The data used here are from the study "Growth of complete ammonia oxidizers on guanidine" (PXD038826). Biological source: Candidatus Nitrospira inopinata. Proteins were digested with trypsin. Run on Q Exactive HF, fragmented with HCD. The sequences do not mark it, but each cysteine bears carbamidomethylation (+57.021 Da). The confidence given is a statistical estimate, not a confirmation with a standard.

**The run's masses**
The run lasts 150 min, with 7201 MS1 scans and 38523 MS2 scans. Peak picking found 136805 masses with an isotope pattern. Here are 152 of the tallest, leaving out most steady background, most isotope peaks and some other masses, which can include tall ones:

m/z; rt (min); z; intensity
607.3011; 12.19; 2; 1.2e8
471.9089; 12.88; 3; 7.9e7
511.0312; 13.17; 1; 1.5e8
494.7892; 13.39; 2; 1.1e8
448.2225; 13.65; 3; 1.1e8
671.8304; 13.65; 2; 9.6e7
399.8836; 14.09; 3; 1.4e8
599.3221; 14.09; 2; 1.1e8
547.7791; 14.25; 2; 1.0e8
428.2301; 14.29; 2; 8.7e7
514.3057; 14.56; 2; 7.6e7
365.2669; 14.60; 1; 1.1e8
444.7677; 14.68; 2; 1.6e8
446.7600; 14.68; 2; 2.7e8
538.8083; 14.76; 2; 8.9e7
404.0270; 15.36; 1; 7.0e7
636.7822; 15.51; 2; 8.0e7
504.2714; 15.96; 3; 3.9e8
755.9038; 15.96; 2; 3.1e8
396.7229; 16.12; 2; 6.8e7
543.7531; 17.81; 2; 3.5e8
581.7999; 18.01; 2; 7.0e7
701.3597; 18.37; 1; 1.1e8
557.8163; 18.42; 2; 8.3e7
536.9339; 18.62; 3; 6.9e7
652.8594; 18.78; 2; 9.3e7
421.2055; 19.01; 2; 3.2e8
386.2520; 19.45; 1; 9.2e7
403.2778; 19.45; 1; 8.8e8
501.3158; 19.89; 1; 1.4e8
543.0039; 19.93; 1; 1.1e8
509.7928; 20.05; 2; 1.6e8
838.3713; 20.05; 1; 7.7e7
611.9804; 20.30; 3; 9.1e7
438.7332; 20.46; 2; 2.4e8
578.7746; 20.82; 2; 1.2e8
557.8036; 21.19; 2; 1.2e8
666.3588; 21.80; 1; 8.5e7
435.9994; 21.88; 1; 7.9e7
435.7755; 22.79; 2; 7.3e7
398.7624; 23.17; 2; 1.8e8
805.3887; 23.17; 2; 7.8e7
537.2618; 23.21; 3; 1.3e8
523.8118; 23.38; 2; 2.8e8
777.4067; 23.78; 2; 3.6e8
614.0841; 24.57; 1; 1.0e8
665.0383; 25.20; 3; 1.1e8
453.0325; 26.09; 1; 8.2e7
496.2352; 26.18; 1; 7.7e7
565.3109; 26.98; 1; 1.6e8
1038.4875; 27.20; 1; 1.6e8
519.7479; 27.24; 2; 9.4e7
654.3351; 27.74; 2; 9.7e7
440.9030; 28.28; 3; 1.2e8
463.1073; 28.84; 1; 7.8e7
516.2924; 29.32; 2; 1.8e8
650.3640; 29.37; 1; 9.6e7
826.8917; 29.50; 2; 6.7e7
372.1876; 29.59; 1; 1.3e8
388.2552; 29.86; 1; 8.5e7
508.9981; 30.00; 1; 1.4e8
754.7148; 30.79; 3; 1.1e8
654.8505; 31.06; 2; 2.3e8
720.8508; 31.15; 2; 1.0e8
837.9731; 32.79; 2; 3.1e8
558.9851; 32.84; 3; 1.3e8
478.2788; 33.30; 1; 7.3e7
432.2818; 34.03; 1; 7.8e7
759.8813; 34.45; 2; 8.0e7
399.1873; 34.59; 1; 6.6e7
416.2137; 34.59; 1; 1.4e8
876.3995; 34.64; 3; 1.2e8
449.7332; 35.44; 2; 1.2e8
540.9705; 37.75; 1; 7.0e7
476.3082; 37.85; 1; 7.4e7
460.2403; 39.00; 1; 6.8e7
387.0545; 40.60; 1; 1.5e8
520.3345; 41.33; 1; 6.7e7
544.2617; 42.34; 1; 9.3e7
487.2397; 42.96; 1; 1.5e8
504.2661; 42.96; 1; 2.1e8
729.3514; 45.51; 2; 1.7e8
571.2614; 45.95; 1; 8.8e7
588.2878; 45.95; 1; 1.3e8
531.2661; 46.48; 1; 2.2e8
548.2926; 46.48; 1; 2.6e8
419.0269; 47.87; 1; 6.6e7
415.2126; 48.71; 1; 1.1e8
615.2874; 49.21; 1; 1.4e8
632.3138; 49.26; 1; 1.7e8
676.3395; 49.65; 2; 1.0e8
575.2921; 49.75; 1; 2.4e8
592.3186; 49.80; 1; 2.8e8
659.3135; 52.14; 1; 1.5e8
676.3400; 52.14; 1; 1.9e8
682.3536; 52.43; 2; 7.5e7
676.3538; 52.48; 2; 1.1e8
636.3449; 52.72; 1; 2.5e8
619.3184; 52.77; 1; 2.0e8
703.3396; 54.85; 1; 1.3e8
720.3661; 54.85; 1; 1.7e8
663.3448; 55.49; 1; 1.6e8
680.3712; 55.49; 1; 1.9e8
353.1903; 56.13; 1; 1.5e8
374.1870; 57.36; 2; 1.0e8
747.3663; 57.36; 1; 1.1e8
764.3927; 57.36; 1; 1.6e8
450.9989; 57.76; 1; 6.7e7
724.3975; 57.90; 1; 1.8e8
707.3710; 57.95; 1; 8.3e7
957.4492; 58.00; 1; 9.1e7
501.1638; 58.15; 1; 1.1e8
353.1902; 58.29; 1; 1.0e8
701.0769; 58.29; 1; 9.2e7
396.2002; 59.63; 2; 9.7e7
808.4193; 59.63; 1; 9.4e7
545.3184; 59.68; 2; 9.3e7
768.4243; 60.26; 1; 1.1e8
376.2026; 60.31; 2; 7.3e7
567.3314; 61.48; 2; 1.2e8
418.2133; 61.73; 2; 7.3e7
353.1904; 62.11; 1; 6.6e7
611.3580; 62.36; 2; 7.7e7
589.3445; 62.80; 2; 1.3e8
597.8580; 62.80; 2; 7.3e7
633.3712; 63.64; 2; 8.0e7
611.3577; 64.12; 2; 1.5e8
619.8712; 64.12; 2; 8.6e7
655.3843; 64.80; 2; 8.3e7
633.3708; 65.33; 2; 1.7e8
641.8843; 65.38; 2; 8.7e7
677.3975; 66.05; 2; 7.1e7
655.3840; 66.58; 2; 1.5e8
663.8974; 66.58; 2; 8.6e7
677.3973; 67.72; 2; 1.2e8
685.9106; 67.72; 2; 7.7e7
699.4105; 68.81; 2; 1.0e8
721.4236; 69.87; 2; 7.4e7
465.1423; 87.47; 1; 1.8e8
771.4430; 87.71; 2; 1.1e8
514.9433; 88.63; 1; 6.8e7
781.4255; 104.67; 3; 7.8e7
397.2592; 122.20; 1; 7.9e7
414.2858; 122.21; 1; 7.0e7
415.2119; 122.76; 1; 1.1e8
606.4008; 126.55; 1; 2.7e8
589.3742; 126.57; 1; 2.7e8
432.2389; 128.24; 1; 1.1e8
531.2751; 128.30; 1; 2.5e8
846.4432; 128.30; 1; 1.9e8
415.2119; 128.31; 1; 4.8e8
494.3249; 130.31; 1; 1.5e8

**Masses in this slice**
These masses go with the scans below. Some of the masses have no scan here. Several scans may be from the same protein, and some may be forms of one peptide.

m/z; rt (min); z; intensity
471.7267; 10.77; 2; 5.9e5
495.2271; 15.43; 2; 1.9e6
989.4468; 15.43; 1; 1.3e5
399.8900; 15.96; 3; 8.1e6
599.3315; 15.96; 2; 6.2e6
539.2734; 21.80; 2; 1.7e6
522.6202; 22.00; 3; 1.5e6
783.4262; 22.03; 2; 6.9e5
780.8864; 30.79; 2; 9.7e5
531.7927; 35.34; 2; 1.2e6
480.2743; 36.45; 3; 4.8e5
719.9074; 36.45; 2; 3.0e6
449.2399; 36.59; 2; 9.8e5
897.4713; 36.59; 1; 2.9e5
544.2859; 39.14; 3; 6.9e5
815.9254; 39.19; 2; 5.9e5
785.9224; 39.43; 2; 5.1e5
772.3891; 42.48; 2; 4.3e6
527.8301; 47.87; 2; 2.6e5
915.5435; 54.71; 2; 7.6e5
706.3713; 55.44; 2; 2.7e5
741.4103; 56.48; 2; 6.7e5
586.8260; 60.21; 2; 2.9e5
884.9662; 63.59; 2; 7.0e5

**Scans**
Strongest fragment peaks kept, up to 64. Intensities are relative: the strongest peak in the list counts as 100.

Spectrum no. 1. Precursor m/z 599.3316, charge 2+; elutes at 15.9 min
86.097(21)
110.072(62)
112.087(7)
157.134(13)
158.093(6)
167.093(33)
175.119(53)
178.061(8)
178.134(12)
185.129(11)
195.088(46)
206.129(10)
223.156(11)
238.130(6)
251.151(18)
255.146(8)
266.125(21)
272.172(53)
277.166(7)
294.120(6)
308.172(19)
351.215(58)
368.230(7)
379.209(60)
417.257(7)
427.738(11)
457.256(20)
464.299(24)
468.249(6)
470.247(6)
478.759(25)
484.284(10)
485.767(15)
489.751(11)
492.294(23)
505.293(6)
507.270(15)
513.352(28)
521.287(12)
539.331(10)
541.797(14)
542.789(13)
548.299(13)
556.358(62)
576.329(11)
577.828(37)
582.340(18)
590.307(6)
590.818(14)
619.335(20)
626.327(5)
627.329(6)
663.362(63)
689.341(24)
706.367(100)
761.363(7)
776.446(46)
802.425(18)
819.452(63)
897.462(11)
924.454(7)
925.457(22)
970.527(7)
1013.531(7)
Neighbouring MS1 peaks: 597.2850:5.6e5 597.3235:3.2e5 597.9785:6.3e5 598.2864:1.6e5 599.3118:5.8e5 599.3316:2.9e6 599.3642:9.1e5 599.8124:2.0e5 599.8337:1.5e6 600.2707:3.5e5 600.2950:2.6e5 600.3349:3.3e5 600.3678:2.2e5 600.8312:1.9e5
Proposed sequence: LAGHLSAMAK[+43.0058]R
Match probability: 85%
Protein: 2-C-methyl-D-erythritol 2,4-cyclodiphosphate synthase (ispF, A0A0S4KXW8, Candidatus Nitrospira)
Fragment annotation: 86.097: imm L/I, 110.072: imm H, 112.087: imm R-NH3, 157.134: a2, 158.093: y1-NH3, 167.093: internal GH-CO, 175.119: y1, 185.129: b2, 195.088: internal GH, 223.156: internal HL-CO, 251.151: internal HL, 266.125: internal AGH, 308.172: internal GHL, 351.215: a4, 379.209: b4, 417.257: y3, 464.299: a5, 470.247: y8-NH3 2+, 478.759: y8 2+, 492.294: b5, 507.270: y9 2+, 542.789: y10 2+, 548.299: y4, 590.818: prec-NH3 2+, 619.335: y5, 689.341: y6-NH3, 706.367: y6, 802.425: y7-NH3, 819.452: y7, 1013.531: y9

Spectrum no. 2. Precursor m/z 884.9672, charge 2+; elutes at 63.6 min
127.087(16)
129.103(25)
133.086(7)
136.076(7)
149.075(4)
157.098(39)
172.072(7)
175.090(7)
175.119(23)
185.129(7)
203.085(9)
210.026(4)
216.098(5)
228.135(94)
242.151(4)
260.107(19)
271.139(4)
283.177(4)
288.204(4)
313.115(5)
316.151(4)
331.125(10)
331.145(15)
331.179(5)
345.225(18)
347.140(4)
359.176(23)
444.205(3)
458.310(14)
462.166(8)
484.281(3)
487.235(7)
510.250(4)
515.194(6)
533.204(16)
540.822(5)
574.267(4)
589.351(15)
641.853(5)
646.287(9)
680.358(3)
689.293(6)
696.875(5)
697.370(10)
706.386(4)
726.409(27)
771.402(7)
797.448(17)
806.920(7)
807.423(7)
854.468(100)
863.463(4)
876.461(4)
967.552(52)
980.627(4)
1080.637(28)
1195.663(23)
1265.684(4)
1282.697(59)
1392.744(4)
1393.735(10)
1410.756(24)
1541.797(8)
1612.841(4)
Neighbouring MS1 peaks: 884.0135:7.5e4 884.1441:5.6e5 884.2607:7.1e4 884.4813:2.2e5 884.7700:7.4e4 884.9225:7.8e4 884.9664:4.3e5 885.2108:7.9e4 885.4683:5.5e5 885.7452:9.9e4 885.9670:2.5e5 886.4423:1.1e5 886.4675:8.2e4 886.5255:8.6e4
Proposed sequence: [+43.0058]-IAMQSDLLGAHMLGIR
Match probability: 85%
Protein: Methylenetetrahydrofolate reductase (metF, A0A0S4KPW3, Candidatus Nitrospira)
Fragment annotation: 129.103: a1, 157.098: b1, 175.090: internal AM-CO, 175.119: y1, 203.085: internal AM, 216.098: internal QS, 228.135: b2, 242.151: internal LGA, 260.107: internal MQ, 288.204: y2, 313.115: internal QSD-H2O, 316.151: internal SDL, 331.125: internal QSD, 331.145: internal AMQ, 331.179: a3, 345.225: y3, 347.140: internal MQS, 359.176: b3, 458.310: y4, 462.166: internal MQSD, 484.281: y9 2+, 487.235: b4, 540.822: y10 2+, 574.267: b5, 589.351: y5, 641.853: y12 2+, 689.293: b6, 696.875: y13-H2O 2+, 697.370: y13-NH3 2+, 726.409: y6, 771.402: y14 2+, 797.448: y7, 806.920: y15 2+, 807.423: y15 2+ 13C, 854.468: y8, 876.461: prec-NH3 2+, 967.552: y9, 1080.637: y10, 1195.663: y11, 1282.697: y12, 1392.744: y13-H2O, 1393.735: y13-NH3, 1410.756: y13, 1541.797: y14, 1612.841: y15

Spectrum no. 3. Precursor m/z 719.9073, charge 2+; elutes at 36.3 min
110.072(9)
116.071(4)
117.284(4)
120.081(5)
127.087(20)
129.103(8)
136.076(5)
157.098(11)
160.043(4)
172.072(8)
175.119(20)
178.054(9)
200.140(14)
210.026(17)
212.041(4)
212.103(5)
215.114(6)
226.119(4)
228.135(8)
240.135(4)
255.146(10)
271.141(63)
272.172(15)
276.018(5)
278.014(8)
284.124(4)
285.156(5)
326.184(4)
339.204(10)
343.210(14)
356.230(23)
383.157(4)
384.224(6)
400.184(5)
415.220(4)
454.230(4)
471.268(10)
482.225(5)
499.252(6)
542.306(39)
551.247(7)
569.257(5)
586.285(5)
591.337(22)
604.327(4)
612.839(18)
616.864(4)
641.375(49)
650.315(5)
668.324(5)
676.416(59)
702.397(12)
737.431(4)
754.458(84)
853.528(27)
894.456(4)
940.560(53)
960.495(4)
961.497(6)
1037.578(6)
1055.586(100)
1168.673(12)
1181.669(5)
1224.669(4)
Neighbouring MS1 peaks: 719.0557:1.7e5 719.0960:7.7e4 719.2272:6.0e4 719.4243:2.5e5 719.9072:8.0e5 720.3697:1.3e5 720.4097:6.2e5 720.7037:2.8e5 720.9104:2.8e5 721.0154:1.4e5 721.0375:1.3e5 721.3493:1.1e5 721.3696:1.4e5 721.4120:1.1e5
Proposed sequence: VGNIDSVIVAQAPR
Match probability: 99%
Protein: 2-C-methyl-D-erythritol 2,4-cyclodiphosphate synthase (ispF, A0A0S4KXW8, Candidatus Nitrospira)
Fragment annotation: 129.103: a2, 157.098: b2, 172.072: internal GN, 175.119: y1, 200.140: internal NI-CO, 228.135: internal NI, 255.146: y2-NH3, 271.141: b3, 272.172: y2, 285.156: internal GNI, 326.184: y3-NH3, 343.210: y3, 356.230: a4, 384.224: b4, 400.184: internal GNID, 415.220: internal IDSV, 471.268: y4, 482.225: b5-NH3, 499.252: b5, 542.306: y5, 569.257: b6-NH3, 586.285: b6, 641.375: y6, 668.324: b7-NH3, 737.431: y7-NH3, 754.458: y7, 853.528: y8, 940.560: y9, 1037.578: y10-H2O, 1055.586: y10, 1168.673: y11

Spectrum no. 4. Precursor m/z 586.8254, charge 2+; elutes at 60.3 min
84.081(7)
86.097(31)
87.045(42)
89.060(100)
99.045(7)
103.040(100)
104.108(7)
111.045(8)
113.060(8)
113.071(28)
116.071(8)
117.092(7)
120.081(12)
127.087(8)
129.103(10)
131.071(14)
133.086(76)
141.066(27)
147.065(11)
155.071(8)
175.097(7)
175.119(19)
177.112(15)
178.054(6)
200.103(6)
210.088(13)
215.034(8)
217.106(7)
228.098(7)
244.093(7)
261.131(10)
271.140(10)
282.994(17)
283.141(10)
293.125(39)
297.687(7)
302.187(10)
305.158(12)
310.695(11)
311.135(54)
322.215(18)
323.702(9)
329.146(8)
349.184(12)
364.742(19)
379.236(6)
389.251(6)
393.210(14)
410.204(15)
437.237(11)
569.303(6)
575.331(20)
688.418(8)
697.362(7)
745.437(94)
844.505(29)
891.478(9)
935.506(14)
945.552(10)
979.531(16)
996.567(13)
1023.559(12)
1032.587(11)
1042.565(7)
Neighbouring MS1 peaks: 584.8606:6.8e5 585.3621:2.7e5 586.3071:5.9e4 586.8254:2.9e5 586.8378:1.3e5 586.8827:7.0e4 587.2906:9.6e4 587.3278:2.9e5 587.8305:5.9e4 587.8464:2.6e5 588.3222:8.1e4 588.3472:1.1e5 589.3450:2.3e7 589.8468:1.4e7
Proposed sequence: [+43.0058]-PSTVGLWTIR
Match probability: 85%
Protein: Teneurin NHL domain-containing protein (NITINOP_0097, A0A0S4KKW7, Candidatus Nitrospira)
Fragment annotation: 86.097: imm L/I, 113.071: a1, 141.066: b1, 175.119: y1, 200.103: a2, 210.088: b2-H2O, 228.098: b2, 311.135: b3-H2O, 329.146: b3, 389.251: y3, 410.204: b4-H2O, 575.331: y4, 688.418: y5, 745.437: y6, 844.505: y7, 945.552: y8, 1032.587: y9

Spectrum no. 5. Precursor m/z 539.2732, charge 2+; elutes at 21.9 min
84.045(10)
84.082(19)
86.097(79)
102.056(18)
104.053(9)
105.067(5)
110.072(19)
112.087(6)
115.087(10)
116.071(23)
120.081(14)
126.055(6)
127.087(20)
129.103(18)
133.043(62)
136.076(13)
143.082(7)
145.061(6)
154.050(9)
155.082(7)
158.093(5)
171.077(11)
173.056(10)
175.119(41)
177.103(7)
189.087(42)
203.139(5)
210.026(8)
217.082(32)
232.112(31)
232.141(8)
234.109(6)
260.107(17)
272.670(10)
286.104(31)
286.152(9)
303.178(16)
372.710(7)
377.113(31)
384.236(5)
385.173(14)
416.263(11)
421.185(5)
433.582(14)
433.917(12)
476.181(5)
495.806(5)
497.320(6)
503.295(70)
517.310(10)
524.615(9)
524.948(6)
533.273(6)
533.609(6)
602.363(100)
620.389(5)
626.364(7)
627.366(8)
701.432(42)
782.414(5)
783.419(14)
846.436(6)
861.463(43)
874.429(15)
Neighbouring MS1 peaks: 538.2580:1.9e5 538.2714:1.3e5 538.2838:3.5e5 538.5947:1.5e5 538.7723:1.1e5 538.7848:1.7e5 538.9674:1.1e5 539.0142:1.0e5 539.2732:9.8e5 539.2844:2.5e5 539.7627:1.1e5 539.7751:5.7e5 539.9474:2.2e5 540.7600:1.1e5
Proposed sequence: SECVVSIAGR
Match probability: 99%
Protein: Aspartate--tRNA(Asp/Asn) ligase (aspS, A0A0S4KS06, Candidatus Nitrospira)
Fragment annotation: 84.045: imm E-H2O, 86.097: imm L/I, 102.056: imm E, 112.087: imm R-NH3, 133.043: imm C(cam), 158.093: y1-NH3, 175.119: y1, 189.087: a2, 217.082: b2, 232.112: internal CV-CO, 232.141: y2, 260.107: internal CV, 286.152: y3-NH3, 303.178: y3, 377.113: b3, 416.263: y4, 476.181: b4, 503.295: y5, 602.363: y6, 701.432: y7, 861.463: y8

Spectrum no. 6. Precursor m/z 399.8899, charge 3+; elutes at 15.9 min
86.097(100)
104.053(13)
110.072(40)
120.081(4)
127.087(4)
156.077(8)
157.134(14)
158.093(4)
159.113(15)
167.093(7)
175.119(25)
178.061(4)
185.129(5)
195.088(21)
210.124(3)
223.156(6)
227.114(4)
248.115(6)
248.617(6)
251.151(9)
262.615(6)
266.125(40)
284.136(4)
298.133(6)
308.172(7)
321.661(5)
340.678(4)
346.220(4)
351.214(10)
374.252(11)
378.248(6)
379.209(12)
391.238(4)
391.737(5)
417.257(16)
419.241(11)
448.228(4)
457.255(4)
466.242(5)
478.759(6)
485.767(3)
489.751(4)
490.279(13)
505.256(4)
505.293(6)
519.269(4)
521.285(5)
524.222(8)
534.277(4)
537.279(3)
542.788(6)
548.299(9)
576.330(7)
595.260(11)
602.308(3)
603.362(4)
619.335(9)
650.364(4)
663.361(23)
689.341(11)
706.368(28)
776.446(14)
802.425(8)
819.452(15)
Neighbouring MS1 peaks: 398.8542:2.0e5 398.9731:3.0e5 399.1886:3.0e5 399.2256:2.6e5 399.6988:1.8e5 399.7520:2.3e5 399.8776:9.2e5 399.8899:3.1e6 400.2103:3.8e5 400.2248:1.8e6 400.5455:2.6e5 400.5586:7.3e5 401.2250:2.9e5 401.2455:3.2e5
Same neutral mass as scan 1, in a different charge state and at about the same time. Shared peaks include scan 1's y1, y3, y4, y5, y6, y7, y8 2+ and y10 2+.
Proposed sequence: LAGHLSAMAK[+43.0058]R
Match probability: 90%
Protein: 2-C-methyl-D-erythritol 2,4-cyclodiphosphate synthase (ispF, A0A0S4KXW8, Candidatus Nitrospira)
Fragment annotation: 86.097: imm L/I, 104.053: imm M, 110.072: imm H, 157.134: a2, 158.093: y1-NH3, 167.093: internal GH-CO, 175.119: y1, 185.129: b2, 195.088: internal GH, 223.156: internal HL-CO, 251.151: internal HL, 266.125: internal AGH, 308.172: internal GHL, 346.220: y2, 351.214: a4, 379.209: b4, 417.257: y3, 478.759: y8 2+, 534.277: y10-NH3 2+, 542.788: y10 2+, 548.299: y4, 602.308: y5-NH3, 619.335: y5, 650.364: b7, 689.341: y6-NH3, 706.368: y6, 802.425: y7-NH3, 819.452: y7

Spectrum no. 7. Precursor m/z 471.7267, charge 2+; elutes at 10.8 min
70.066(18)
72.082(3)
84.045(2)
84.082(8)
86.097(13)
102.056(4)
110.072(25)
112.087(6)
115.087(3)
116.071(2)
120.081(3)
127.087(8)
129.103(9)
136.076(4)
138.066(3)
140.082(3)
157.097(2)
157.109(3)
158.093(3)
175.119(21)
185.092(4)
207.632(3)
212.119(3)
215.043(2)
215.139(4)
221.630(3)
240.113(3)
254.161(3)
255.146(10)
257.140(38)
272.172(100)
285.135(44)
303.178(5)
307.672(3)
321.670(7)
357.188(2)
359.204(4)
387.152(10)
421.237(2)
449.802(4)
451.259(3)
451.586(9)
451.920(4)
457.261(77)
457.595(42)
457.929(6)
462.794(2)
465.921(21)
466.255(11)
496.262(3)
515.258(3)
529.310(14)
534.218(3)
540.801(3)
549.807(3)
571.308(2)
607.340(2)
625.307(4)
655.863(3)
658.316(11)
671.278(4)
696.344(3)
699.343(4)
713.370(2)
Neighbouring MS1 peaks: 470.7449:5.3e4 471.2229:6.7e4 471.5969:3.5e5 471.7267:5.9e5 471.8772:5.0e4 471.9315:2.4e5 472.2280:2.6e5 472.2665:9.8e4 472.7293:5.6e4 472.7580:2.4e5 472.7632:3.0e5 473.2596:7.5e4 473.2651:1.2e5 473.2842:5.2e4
Proposed sequence: no confident match

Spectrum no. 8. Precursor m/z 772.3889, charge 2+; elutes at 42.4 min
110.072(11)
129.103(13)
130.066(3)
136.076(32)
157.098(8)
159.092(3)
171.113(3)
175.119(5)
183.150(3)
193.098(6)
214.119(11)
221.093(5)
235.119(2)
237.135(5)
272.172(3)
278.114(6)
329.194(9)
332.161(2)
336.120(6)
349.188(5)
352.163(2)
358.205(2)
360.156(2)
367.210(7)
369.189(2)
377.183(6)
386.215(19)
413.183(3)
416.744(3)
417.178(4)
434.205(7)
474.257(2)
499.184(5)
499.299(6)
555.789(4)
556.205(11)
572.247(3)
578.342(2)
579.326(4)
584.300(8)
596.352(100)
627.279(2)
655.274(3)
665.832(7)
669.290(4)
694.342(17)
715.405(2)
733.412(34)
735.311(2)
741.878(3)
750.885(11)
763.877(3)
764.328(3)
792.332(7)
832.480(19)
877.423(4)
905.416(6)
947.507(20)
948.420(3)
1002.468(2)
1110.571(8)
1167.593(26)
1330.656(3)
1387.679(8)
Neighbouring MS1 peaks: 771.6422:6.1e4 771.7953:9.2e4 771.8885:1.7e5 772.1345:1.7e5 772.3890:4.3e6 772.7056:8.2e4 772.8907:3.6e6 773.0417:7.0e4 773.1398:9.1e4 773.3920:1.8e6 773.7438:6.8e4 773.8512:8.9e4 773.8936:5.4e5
Proposed sequence: [+43.0058]-IGYGYDVHPLGPGR
Match probability: 80%
Protein: 2-C-methyl-D-erythritol 2,4-cyclodiphosphate synthase (ispF, A0A0S4KXW8, Candidatus Nitrospira), if the peptide is right
Fragment annotation: 110.072: imm H, 129.103: a1, 136.076: imm Y, 157.098: b1, 171.113: internal LG, 175.119: y1, 193.098: internal GY-CO, 214.119: b2, 221.093: internal GY, 235.119: internal HP, 237.135: internal VH, 278.114: internal GYG, 329.194: y3, 336.120: internal GYD, 349.188: a3, 352.163: internal DVH, 367.210: y7 2+, 369.189: y4-NH3, 377.183: b3, 386.215: y4, 416.744: y8 2+, 434.205: b4, 474.257: y9 2+, 499.184: internal YGYD, 499.299: y5, 555.789: y10 2+, 579.326: y6-NH3, 584.300: y11 2+, 596.352: y6, 665.832: y12 2+, 694.342: y13 2+, 733.412: y7, 763.877: prec-NH3 2+, 832.480: y8, 947.507: y9, 948.420: b8, 1110.571: y10, 1167.593: y11, 1330.656: y12, 1387.679: y13

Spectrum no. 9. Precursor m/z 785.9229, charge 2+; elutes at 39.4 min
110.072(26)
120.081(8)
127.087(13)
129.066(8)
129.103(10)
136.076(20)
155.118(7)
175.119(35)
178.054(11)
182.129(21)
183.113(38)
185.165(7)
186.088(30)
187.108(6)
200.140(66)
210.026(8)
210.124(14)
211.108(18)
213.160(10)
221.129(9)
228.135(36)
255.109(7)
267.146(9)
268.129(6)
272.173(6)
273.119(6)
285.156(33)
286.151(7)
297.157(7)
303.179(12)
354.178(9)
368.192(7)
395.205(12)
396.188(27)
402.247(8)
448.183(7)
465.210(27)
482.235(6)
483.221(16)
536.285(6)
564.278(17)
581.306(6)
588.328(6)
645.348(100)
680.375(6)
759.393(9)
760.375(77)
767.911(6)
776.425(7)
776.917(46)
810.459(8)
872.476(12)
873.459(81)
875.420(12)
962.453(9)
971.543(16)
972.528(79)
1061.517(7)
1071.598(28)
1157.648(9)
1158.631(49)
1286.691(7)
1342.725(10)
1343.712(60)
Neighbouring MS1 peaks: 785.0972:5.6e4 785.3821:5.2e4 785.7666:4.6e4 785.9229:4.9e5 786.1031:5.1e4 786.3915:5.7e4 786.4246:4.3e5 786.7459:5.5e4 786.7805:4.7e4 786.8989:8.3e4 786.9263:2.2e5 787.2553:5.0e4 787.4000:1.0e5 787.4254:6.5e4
Proposed sequence: QVGQSVVLN[+0.9840]GWVQR
Match probability: 99%
Protein: Aspartate--tRNA(Asp/Asn) ligase (aspS, A0A0S4KS06, Candidatus Nitrospira)
Fragment annotation: 175.119: y1, 185.165: internal VL-CO, 186.088: internal GQ, 187.108: internal SV, 200.140: a2, 210.124: b2-H2O, 211.108: b2-NH3, 213.160: internal VL, 228.135: b2, 255.109: internal GQS-H2O, 267.146: b3-H2O, 268.129: b3-NH3, 273.119: internal GQS, 285.156: b3, 286.151: y2-NH3, 303.179: y2, 395.205: b4-H2O, 396.188: b4-NH3, 402.247: y3, 482.235: b5-H2O, 483.221: b5-NH3, 581.306: b6-H2O, 588.328: y4, 645.348: y5, 680.375: b7-H2O, 760.375: y6, 776.917: prec-H2O 2+, 873.459: y7, 972.528: y8, 1071.598: y9, 1158.631: y10, 1286.691: y11, 1343.712: y12

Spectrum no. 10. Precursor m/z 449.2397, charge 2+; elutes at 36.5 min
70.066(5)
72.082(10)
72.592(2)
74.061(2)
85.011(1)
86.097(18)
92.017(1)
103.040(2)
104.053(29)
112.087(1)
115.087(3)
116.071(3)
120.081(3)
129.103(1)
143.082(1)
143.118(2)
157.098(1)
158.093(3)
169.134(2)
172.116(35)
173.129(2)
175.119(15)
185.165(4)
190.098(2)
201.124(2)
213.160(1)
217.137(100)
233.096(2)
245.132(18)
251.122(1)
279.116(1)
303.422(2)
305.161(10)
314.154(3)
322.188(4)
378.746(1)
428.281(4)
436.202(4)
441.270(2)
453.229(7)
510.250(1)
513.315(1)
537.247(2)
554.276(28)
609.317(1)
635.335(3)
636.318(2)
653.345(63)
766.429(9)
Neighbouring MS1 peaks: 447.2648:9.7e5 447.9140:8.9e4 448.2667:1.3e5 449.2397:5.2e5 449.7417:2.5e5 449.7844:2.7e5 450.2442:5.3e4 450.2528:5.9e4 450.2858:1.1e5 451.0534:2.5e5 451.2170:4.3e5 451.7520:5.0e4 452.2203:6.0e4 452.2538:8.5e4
Proposed sequence: MIVTMFR
Match probability: 99%
Protein: Aspartate--tRNA(Asp/Asn) ligase (aspS, A0A0S4KS06, Candidatus Nitrospira)
Fragment annotation: 72.082: imm V, 74.061: imm T, 86.097: imm L/I, 104.053: imm M, 112.087: imm R-NH3, 120.081: imm F, 158.093: y1-NH3, 173.129: internal VT-CO, 175.119: y1, 185.165: internal IV-CO, 201.124: internal VT, 213.160: internal IV, 217.137: a2, 233.096: internal TM, 245.132: b2, 251.122: internal MF-CO, 279.116: internal MF, 305.161: y2-NH3, 322.188: y2, 436.202: y3-NH3, 453.229: y3, 537.247: y4-NH3, 554.276: y4, 635.335: y5-H2O, 636.318: y5-NH3, 653.345: y5, 766.429: y6

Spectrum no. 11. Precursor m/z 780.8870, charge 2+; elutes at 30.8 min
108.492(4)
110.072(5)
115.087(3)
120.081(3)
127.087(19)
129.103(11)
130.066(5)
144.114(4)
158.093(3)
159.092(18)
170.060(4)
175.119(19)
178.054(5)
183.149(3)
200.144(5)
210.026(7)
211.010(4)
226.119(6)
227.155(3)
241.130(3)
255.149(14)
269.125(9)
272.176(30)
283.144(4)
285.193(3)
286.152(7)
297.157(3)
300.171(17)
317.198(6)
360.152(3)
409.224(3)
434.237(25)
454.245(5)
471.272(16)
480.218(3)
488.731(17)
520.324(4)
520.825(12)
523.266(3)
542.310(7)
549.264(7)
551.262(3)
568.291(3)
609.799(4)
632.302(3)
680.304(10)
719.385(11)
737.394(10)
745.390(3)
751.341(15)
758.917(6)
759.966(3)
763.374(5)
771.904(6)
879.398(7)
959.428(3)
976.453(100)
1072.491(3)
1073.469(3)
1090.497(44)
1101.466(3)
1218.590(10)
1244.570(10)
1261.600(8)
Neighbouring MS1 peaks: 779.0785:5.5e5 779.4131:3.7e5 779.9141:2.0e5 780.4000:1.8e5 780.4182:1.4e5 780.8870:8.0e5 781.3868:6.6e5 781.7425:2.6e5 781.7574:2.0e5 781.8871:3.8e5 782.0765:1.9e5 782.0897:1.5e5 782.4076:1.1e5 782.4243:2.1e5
Proposed sequence: WLK[+43.0058]NPQAMDSATR
Match probability: 90%
Protein: Cytochrome c domain-containing protein (NITINOP_1599, A0A0S4KTV6, Candidatus Nitrospira)
Fragment annotation: 158.093: y1-NH3, 159.092: imm W, 175.119: y1, 226.119: internal PQ, 272.176: a2, 285.193: internal LK[+43.0058], 286.152: internal K[+43.0058]N, 297.157: internal PQA, 300.171: b2, 434.237: y4, 454.245: b3-NH3, 471.272: b3, 480.218: y9-NH3 2+, 488.731: y9 2+, 549.264: y5, 568.291: b4-NH3, 680.304: y6, 751.341: y7, 879.398: y8, 959.428: y9-NH3, 976.453: y9, 1072.491: y10-H2O, 1073.469: y10-NH3, 1090.497: y10, 1244.570: y11-NH3, 1261.600: y11

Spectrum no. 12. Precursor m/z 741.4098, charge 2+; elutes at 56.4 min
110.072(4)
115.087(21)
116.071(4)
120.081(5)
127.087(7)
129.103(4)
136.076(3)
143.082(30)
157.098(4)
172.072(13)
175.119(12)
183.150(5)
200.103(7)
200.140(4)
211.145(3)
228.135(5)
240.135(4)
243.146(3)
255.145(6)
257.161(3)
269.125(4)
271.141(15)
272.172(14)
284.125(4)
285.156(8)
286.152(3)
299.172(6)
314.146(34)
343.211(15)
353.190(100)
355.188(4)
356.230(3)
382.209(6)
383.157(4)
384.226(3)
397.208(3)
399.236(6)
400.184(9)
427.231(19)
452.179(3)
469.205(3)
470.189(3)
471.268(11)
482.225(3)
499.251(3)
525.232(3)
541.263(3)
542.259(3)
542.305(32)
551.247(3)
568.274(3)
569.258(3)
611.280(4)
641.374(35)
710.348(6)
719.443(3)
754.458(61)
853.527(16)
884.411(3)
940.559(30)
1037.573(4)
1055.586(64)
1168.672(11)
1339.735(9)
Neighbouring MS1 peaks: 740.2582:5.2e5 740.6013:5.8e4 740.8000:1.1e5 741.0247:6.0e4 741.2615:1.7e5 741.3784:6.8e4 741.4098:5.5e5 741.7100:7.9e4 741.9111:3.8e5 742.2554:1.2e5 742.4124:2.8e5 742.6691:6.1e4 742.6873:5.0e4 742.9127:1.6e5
Against scan 3, the neutral mass is about 43.01 Da heavier. Shared peaks include that scan's y4, y5, y6, y7, y8, y9, y10 and y11. Moved by the same mass: that scan's b2 to 200.103, b3 to 314.146, b4 to 427.231, b5 to 542.259.
Proposed sequence: [+43.0058]-VGNIDSVIVAQAPR
Match probability: 85%
Protein: 2-C-methyl-D-erythritol 2,4-cyclodiphosphate synthase (ispF, A0A0S4KXW8, Candidatus Nitrospira)
Fragment annotation: 115.087: a1, 143.082: b1, 172.072: internal GN, 175.119: y1, 200.103: b2, 200.140: internal NI-CO, 228.135: internal NI, 255.145: y2-NH3, 271.141: internal AQA, 272.172: y2, 285.156: internal GNI, 286.152: a3, 299.172: internal VAQ, 314.146: b3, 343.211: y3, 399.236: a4, 400.184: internal GNID, 427.231: b4, 471.268: y4, 525.232: b5-NH3, 542.259: b5, 542.305: y5, 611.280: b6-H2O, 641.374: y6, 710.348: b7-H2O, 754.458: y7, 853.527: y8, 940.559: y9, 1037.573: y10-H2O, 1055.586: y10, 1168.672: y11, 1339.735: y13

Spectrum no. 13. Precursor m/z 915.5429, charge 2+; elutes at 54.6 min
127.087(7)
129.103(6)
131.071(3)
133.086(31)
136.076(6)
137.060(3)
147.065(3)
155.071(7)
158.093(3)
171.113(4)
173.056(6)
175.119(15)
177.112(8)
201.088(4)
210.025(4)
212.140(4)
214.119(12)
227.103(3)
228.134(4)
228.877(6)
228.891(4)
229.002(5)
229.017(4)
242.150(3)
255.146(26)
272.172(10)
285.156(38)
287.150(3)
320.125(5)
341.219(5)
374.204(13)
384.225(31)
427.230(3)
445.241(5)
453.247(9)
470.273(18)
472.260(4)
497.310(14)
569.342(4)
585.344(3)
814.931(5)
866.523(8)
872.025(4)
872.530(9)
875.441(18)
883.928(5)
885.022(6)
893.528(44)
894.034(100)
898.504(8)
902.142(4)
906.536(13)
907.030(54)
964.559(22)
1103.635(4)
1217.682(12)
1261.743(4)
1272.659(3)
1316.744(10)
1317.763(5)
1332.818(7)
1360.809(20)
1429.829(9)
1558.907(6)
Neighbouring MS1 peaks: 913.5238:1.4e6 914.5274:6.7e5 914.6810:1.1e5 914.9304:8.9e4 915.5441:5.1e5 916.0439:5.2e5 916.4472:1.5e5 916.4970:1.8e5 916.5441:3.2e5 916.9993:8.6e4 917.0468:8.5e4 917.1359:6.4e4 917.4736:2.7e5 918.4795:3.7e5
Proposed sequence: not identified

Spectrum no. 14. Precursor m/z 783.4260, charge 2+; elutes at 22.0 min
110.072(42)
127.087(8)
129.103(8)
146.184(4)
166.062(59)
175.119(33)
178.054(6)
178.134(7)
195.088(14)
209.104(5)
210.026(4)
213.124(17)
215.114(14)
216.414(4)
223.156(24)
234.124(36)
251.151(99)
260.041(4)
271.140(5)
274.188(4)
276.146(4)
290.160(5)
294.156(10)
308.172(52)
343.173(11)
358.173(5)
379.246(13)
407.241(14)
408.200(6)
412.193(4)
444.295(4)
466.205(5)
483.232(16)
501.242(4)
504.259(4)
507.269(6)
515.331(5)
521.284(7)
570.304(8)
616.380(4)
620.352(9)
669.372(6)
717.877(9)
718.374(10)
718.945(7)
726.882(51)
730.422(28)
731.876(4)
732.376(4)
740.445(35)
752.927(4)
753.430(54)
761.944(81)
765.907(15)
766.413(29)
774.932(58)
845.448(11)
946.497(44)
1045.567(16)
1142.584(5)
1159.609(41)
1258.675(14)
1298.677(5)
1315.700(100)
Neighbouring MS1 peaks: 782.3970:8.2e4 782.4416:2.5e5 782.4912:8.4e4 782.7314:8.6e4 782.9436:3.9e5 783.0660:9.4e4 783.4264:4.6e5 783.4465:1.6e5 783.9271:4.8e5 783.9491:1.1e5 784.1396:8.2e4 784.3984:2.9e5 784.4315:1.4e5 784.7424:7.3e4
Proposed sequence: IHGVNVTDNTAAVVR
Match probability: 99%
Protein: Methylenetetrahydrofolate reductase (metF, A0A0S4KPW3, Candidatus Nitrospira)
Fragment annotation: 110.072: imm H, 175.119: y1, 195.088: internal HG, 223.156: a2, 251.151: b2, 271.140: internal GVN, 274.188: y2, 290.160: b3-H2O, 294.156: internal HGV, 308.172: b3, 358.173: internal NTAA, 379.246: a4, 407.241: b4, 408.200: internal HGVN, 444.295: y4, 504.259: b5-NH3, 515.331: y5, 521.284: b5, 616.380: y6, 620.352: b6, 717.877: y14-H2O 2+, 718.374: y14-NH3 2+, 726.882: y14 2+, 730.422: y7, 845.448: y8, 946.497: y9, 1045.567: y10, 1142.584: y11-NH3, 1159.609: y11, 1258.675: y12, 1298.677: y13-NH3, 1315.700: y13

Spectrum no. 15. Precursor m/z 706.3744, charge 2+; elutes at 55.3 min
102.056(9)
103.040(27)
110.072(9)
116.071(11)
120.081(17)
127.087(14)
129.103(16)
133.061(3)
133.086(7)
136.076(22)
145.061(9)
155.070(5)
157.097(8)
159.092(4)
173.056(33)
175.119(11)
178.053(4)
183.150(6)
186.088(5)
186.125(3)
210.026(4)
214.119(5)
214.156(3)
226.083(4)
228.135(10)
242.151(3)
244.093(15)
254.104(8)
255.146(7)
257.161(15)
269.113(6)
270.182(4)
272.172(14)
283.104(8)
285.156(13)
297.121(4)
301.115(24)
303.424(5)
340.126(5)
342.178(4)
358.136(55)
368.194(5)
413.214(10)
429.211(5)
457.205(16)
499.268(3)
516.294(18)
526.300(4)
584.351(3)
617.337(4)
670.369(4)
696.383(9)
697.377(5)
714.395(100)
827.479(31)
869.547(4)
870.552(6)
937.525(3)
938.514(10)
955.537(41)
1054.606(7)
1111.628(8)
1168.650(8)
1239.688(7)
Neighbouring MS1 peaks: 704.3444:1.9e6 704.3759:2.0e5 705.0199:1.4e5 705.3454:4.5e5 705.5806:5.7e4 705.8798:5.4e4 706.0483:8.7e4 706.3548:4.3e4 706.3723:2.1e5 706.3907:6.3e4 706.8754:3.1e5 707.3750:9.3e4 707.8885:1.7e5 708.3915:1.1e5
Proposed sequence: [+43.0058]-EAGGVQLPTPFPR
Match probability: 90%
Protein: Aspartate--tRNA(Asp/Asn) ligase (aspS, A0A0S4KS06, Candidatus Nitrospira)
Fragment annotation: 102.056: imm E, 120.081: imm F, 129.103: internal GV-CO, 145.061: a1, 157.097: internal GV, 173.056: b1, 175.119: y1, 186.088: internal AGG, 214.119: internal GGV, 214.156: internal QL-CO, 226.083: b2-H2O, 228.135: internal VQ, 242.151: internal QL, 244.093: b2, 255.146: y2-NH3, 272.172: y2, 283.104: b3-H2O, 285.156: internal GVQ, 301.115: b3, 340.126: b4-H2O, 342.178: internal GGVQ, 358.136: b4, 429.211: a5, 457.205: b5, 499.268: y4-NH3, 516.294: y4, 617.337: y5, 696.383: y6-H2O, 714.395: y6, 827.479: y7, 937.525: y8-H2O, 938.514: y8-NH3, 955.537: y8, 1054.606: y9, 1111.628: y10, 1168.650: y11, 1239.688: y12

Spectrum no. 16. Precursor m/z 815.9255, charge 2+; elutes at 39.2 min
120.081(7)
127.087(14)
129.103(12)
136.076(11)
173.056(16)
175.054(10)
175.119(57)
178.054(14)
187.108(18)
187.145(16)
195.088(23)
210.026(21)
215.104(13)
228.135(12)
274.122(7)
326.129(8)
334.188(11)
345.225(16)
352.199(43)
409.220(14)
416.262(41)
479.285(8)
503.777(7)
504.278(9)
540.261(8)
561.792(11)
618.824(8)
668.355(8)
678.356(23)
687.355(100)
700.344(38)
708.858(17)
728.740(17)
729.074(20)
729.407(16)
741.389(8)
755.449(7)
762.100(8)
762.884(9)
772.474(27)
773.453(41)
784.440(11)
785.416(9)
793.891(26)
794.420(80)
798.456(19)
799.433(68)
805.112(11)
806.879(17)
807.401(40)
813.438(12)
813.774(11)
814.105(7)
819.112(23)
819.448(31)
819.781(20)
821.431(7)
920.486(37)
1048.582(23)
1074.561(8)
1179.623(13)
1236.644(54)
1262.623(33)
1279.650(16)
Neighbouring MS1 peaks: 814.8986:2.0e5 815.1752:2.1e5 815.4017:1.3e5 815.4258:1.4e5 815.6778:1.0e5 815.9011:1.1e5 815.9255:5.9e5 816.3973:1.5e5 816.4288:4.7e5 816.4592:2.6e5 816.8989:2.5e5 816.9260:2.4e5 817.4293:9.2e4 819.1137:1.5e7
Proposed sequence: TLHGMK[+43.0058]LEFDVAAR
Match probability: 90%
Protein: Cytochrome c domain-containing protein (NITINOP_1599, A0A0S4KTV6, Candidatus Nitrospira)
Fragment annotation: 120.081: imm F, 175.119: y1, 187.145: a2, 326.129: internal HGM, 334.188: b3-H2O, 352.199: b3, 409.220: b4, 416.262: y4, 540.261: b5, 678.356: y6, 700.344: y12-NH3 2+, 708.858: y12 2+, 807.401: y7, 920.486: y8, 1074.561: y9-NH3, 1262.623: y11-NH3, 1279.650: y11

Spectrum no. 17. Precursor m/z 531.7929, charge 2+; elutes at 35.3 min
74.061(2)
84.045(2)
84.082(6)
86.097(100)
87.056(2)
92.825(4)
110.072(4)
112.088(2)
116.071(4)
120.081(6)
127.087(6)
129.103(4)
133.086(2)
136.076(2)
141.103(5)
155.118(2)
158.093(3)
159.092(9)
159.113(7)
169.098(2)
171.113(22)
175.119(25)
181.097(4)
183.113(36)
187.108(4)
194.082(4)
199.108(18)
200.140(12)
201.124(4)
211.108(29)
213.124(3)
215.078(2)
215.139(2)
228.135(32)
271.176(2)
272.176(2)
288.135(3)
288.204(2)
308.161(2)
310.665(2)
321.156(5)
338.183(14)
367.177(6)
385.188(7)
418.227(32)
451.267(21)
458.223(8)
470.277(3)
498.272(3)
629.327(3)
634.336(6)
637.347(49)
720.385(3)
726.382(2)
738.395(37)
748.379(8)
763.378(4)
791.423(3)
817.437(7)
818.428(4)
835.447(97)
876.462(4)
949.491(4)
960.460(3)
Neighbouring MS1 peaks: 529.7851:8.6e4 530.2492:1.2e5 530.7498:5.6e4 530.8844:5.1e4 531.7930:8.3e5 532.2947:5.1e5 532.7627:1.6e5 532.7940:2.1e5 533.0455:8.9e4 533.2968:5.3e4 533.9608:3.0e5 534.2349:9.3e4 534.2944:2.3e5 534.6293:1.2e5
Proposed sequence: LNPTWIYR
Match probability: 99%
Protein: Cytochrome c domain-containing protein (NITINOP_1599, A0A0S4KTV6, Candidatus Nitrospira)
Fragment annotation: 74.061: imm T, 86.097: imm L/I, 87.056: imm N, 112.088: imm R-NH3, 136.076: imm Y, 158.093: y1-NH3, 159.092: imm W, 171.113: internal PT-CO, 175.119: y1, 181.097: internal PT-H2O, 199.108: internal PT, 200.140: a2, 211.108: b2-NH3, 228.135: b2, 288.135: internal TW, 308.161: b3-NH3, 310.665: y4-NH3 2+, 321.156: y2-NH3, 338.183: y2, 367.177: internal PTW-H2O, 385.188: internal PTW, 418.227: y6 2+, 451.267: y3, 498.272: internal PTWI, 637.347: y4, 720.385: y5-H2O, 738.395: y5, 817.437: y6-H2O, 818.428: y6-NH3, 835.447: y6, 949.491: y7

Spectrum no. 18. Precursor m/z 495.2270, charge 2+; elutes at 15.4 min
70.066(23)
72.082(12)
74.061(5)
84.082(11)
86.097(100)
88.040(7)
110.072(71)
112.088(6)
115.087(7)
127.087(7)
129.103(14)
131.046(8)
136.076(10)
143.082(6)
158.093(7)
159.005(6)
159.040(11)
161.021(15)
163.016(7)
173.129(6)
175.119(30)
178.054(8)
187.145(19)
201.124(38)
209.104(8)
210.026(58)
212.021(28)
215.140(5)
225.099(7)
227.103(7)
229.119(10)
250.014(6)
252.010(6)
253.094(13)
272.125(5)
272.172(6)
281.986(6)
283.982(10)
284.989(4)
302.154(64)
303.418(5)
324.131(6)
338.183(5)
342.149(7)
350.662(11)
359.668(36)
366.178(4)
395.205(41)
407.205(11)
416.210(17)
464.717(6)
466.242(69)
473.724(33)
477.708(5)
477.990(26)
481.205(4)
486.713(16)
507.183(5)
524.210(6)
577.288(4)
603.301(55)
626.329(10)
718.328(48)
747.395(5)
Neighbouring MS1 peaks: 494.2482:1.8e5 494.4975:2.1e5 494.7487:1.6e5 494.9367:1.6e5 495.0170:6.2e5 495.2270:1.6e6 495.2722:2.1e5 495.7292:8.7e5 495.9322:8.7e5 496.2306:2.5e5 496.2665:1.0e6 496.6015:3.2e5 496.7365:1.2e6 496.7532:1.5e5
Proposed sequence: [+43.0058]-DIDHAGYR
Match probability: 85%
Protein: Small ribosomal subunit protein uS15 (rpsO, A0A0S4KQX5, Candidatus Nitrospira)
Fragment annotation: 86.097: imm L/I, 88.040: imm D, 110.072: imm H, 112.088: imm R-NH3, 131.046: a1, 136.076: imm Y, 158.093: y1-NH3, 159.040: b1, 175.119: y1, 201.124: internal ID-CO, 209.104: internal HA, 225.099: internal DH-CO, 229.119: internal ID, 253.094: internal DH, 272.125: b2, 302.154: y5 2+, 324.131: internal DHA, 338.183: y2, 350.662: y6-H2O 2+, 359.668: y6 2+, 366.178: internal IDH, 395.205: y3, 407.205: y7-H2O 2+, 416.210: y7 2+, 466.242: y4, 486.713: prec-NH3 2+, 524.210: b4, 603.301: y5, 718.328: y6

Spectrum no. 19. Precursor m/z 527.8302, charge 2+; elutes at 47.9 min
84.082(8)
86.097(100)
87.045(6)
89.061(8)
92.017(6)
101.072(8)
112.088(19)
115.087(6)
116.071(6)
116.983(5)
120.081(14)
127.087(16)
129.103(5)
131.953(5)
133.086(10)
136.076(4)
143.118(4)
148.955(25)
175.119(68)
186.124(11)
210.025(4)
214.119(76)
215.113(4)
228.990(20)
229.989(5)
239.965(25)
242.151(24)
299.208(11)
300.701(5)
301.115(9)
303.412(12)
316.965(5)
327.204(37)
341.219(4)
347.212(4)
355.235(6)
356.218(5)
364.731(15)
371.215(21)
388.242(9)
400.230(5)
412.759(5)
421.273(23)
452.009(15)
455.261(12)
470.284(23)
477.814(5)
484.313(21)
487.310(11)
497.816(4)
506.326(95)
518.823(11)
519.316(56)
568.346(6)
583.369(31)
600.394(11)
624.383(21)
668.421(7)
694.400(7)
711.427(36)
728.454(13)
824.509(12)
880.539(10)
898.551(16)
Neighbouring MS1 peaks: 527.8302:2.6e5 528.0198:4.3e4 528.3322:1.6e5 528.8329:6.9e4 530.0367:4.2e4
Proposed sequence: [+43.0058]-GLLQLVGRR
Match probability: 90%
Protein: Small ribosomal subunit protein uS15 (rpsO, A0A0S4KQX5, Candidatus Nitrospira)
Fragment annotation: 86.097: imm L/I, 101.072: imm Q, 112.088: imm R-NH3, 175.119: y1, 186.124: a2, 214.119: b2, 242.151: internal LQ, 299.208: a3, 300.701: y5 2+, 327.204: b3, 341.219: internal QLV, 355.235: internal LLQ, 356.218: y6-NH3 2+, 364.731: y6 2+, 371.215: y3-NH3, 388.242: y3, 412.759: y7-NH3 2+, 421.273: y7 2+, 455.261: b4, 470.284: y4-NH3, 477.814: y8 2+, 487.310: y4, 518.823: prec-H2O 2+, 519.316: prec-NH3 2+, 568.346: b5, 583.369: y5-NH3, 600.394: y5, 711.427: y6-NH3, 728.454: y6, 824.509: y7-NH3, 880.539: b8

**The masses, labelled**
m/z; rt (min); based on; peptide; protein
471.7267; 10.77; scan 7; unlabelled; -
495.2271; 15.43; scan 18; [+43.0058]-DIDHAGYR; rpsO
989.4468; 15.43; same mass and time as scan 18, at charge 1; [+43.0058]-DIDHAGYR; rpsO
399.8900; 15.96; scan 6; LAGHLSAMAK[+43.0058]R; ispF
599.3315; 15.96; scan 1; LAGHLSAMAK[+43.0058]R; ispF
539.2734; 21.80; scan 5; SECVVSIAGR; aspS
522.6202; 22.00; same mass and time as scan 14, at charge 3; IHGVNVTDNTAAVVR; metF
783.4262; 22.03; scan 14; IHGVNVTDNTAAVVR; metF
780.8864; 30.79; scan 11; WLK[+43.0058]NPQAMDSATR; Cytochrome c domain-containing protein (A0A0S4KTV6)
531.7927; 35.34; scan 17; LNPTWIYR; Cytochrome c domain-containing protein (A0A0S4KTV6)
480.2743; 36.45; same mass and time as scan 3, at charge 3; VGNIDSVIVAQAPR; ispF
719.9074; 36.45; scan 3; VGNIDSVIVAQAPR; ispF
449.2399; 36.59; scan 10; MIVTMFR; aspS
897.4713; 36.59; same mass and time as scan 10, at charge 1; MIVTMFR; aspS
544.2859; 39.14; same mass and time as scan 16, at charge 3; TLHGMK[+43.0058]LEFDVAAR; Cytochrome c domain-containing protein (A0A0S4KTV6)
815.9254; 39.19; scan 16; TLHGMK[+43.0058]LEFDVAAR; Cytochrome c domain-containing protein (A0A0S4KTV6)
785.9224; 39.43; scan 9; QVGQSVVLN[+0.9840]GWVQR; aspS
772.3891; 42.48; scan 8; [+43.0058]-IGYGYDVHPLGPGR (uncertain); ispF, if the peptide is right
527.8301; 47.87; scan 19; [+43.0058]-GLLQLVGRR; rpsO
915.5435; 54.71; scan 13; unlabelled; -
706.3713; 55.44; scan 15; [+43.0058]-EAGGVQLPTPFPR; aspS
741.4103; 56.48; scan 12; [+43.0058]-VGNIDSVIVAQAPR; ispF
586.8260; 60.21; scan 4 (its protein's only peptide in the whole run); [+43.0058]-PSTVGLWTIR; Teneurin NHL domain-containing protein (A0A0S4KKW7) (rests on one peptide)
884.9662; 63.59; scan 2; [+43.0058]-IAMQSDLLGAHMLGIR; metF

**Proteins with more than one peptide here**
- Scans 1, 3, 6 and 12: 2 peptides of 2-C-methyl-D-erythritol 2,4-cyclodiphosphate synthase (ispF, A0A0S4KXW8, Candidatus Nitrospira). These scans cover residues 91-115 of its 157 residues. Scan 8 may belong here too.
- Scans 2 and 14: 2 peptides of Methylenetetrahydrofolate reductase (metF, A0A0S4KPW3, Candidatus Nitrospira). These scans cover residues 45-59 and 88-103 of its 295 residues.
- Scans 5, 9, 10 and 15: 4 peptides of Aspartate--tRNA(Asp/Asn) ligase (aspS, A0A0S4KS06, Candidatus Nitrospira). These scans cover residues 16-29, 69-78 and 257-276 of its 588 residues.
- Scans 11, 16 and 17: 3 peptides of Cytochrome c domain-containing protein (NITINOP_1599, A0A0S4KTV6, Candidatus Nitrospira). These scans cover residues 133-146 and 284-304 of its 341 residues.
- Scans 18 and 19: 2 peptides of Small ribosomal subunit protein uS15 (rpsO, A0A0S4KQX5, Candidatus Nitrospira). These scans cover residues 55-63 and 72-79 of its 89 residues.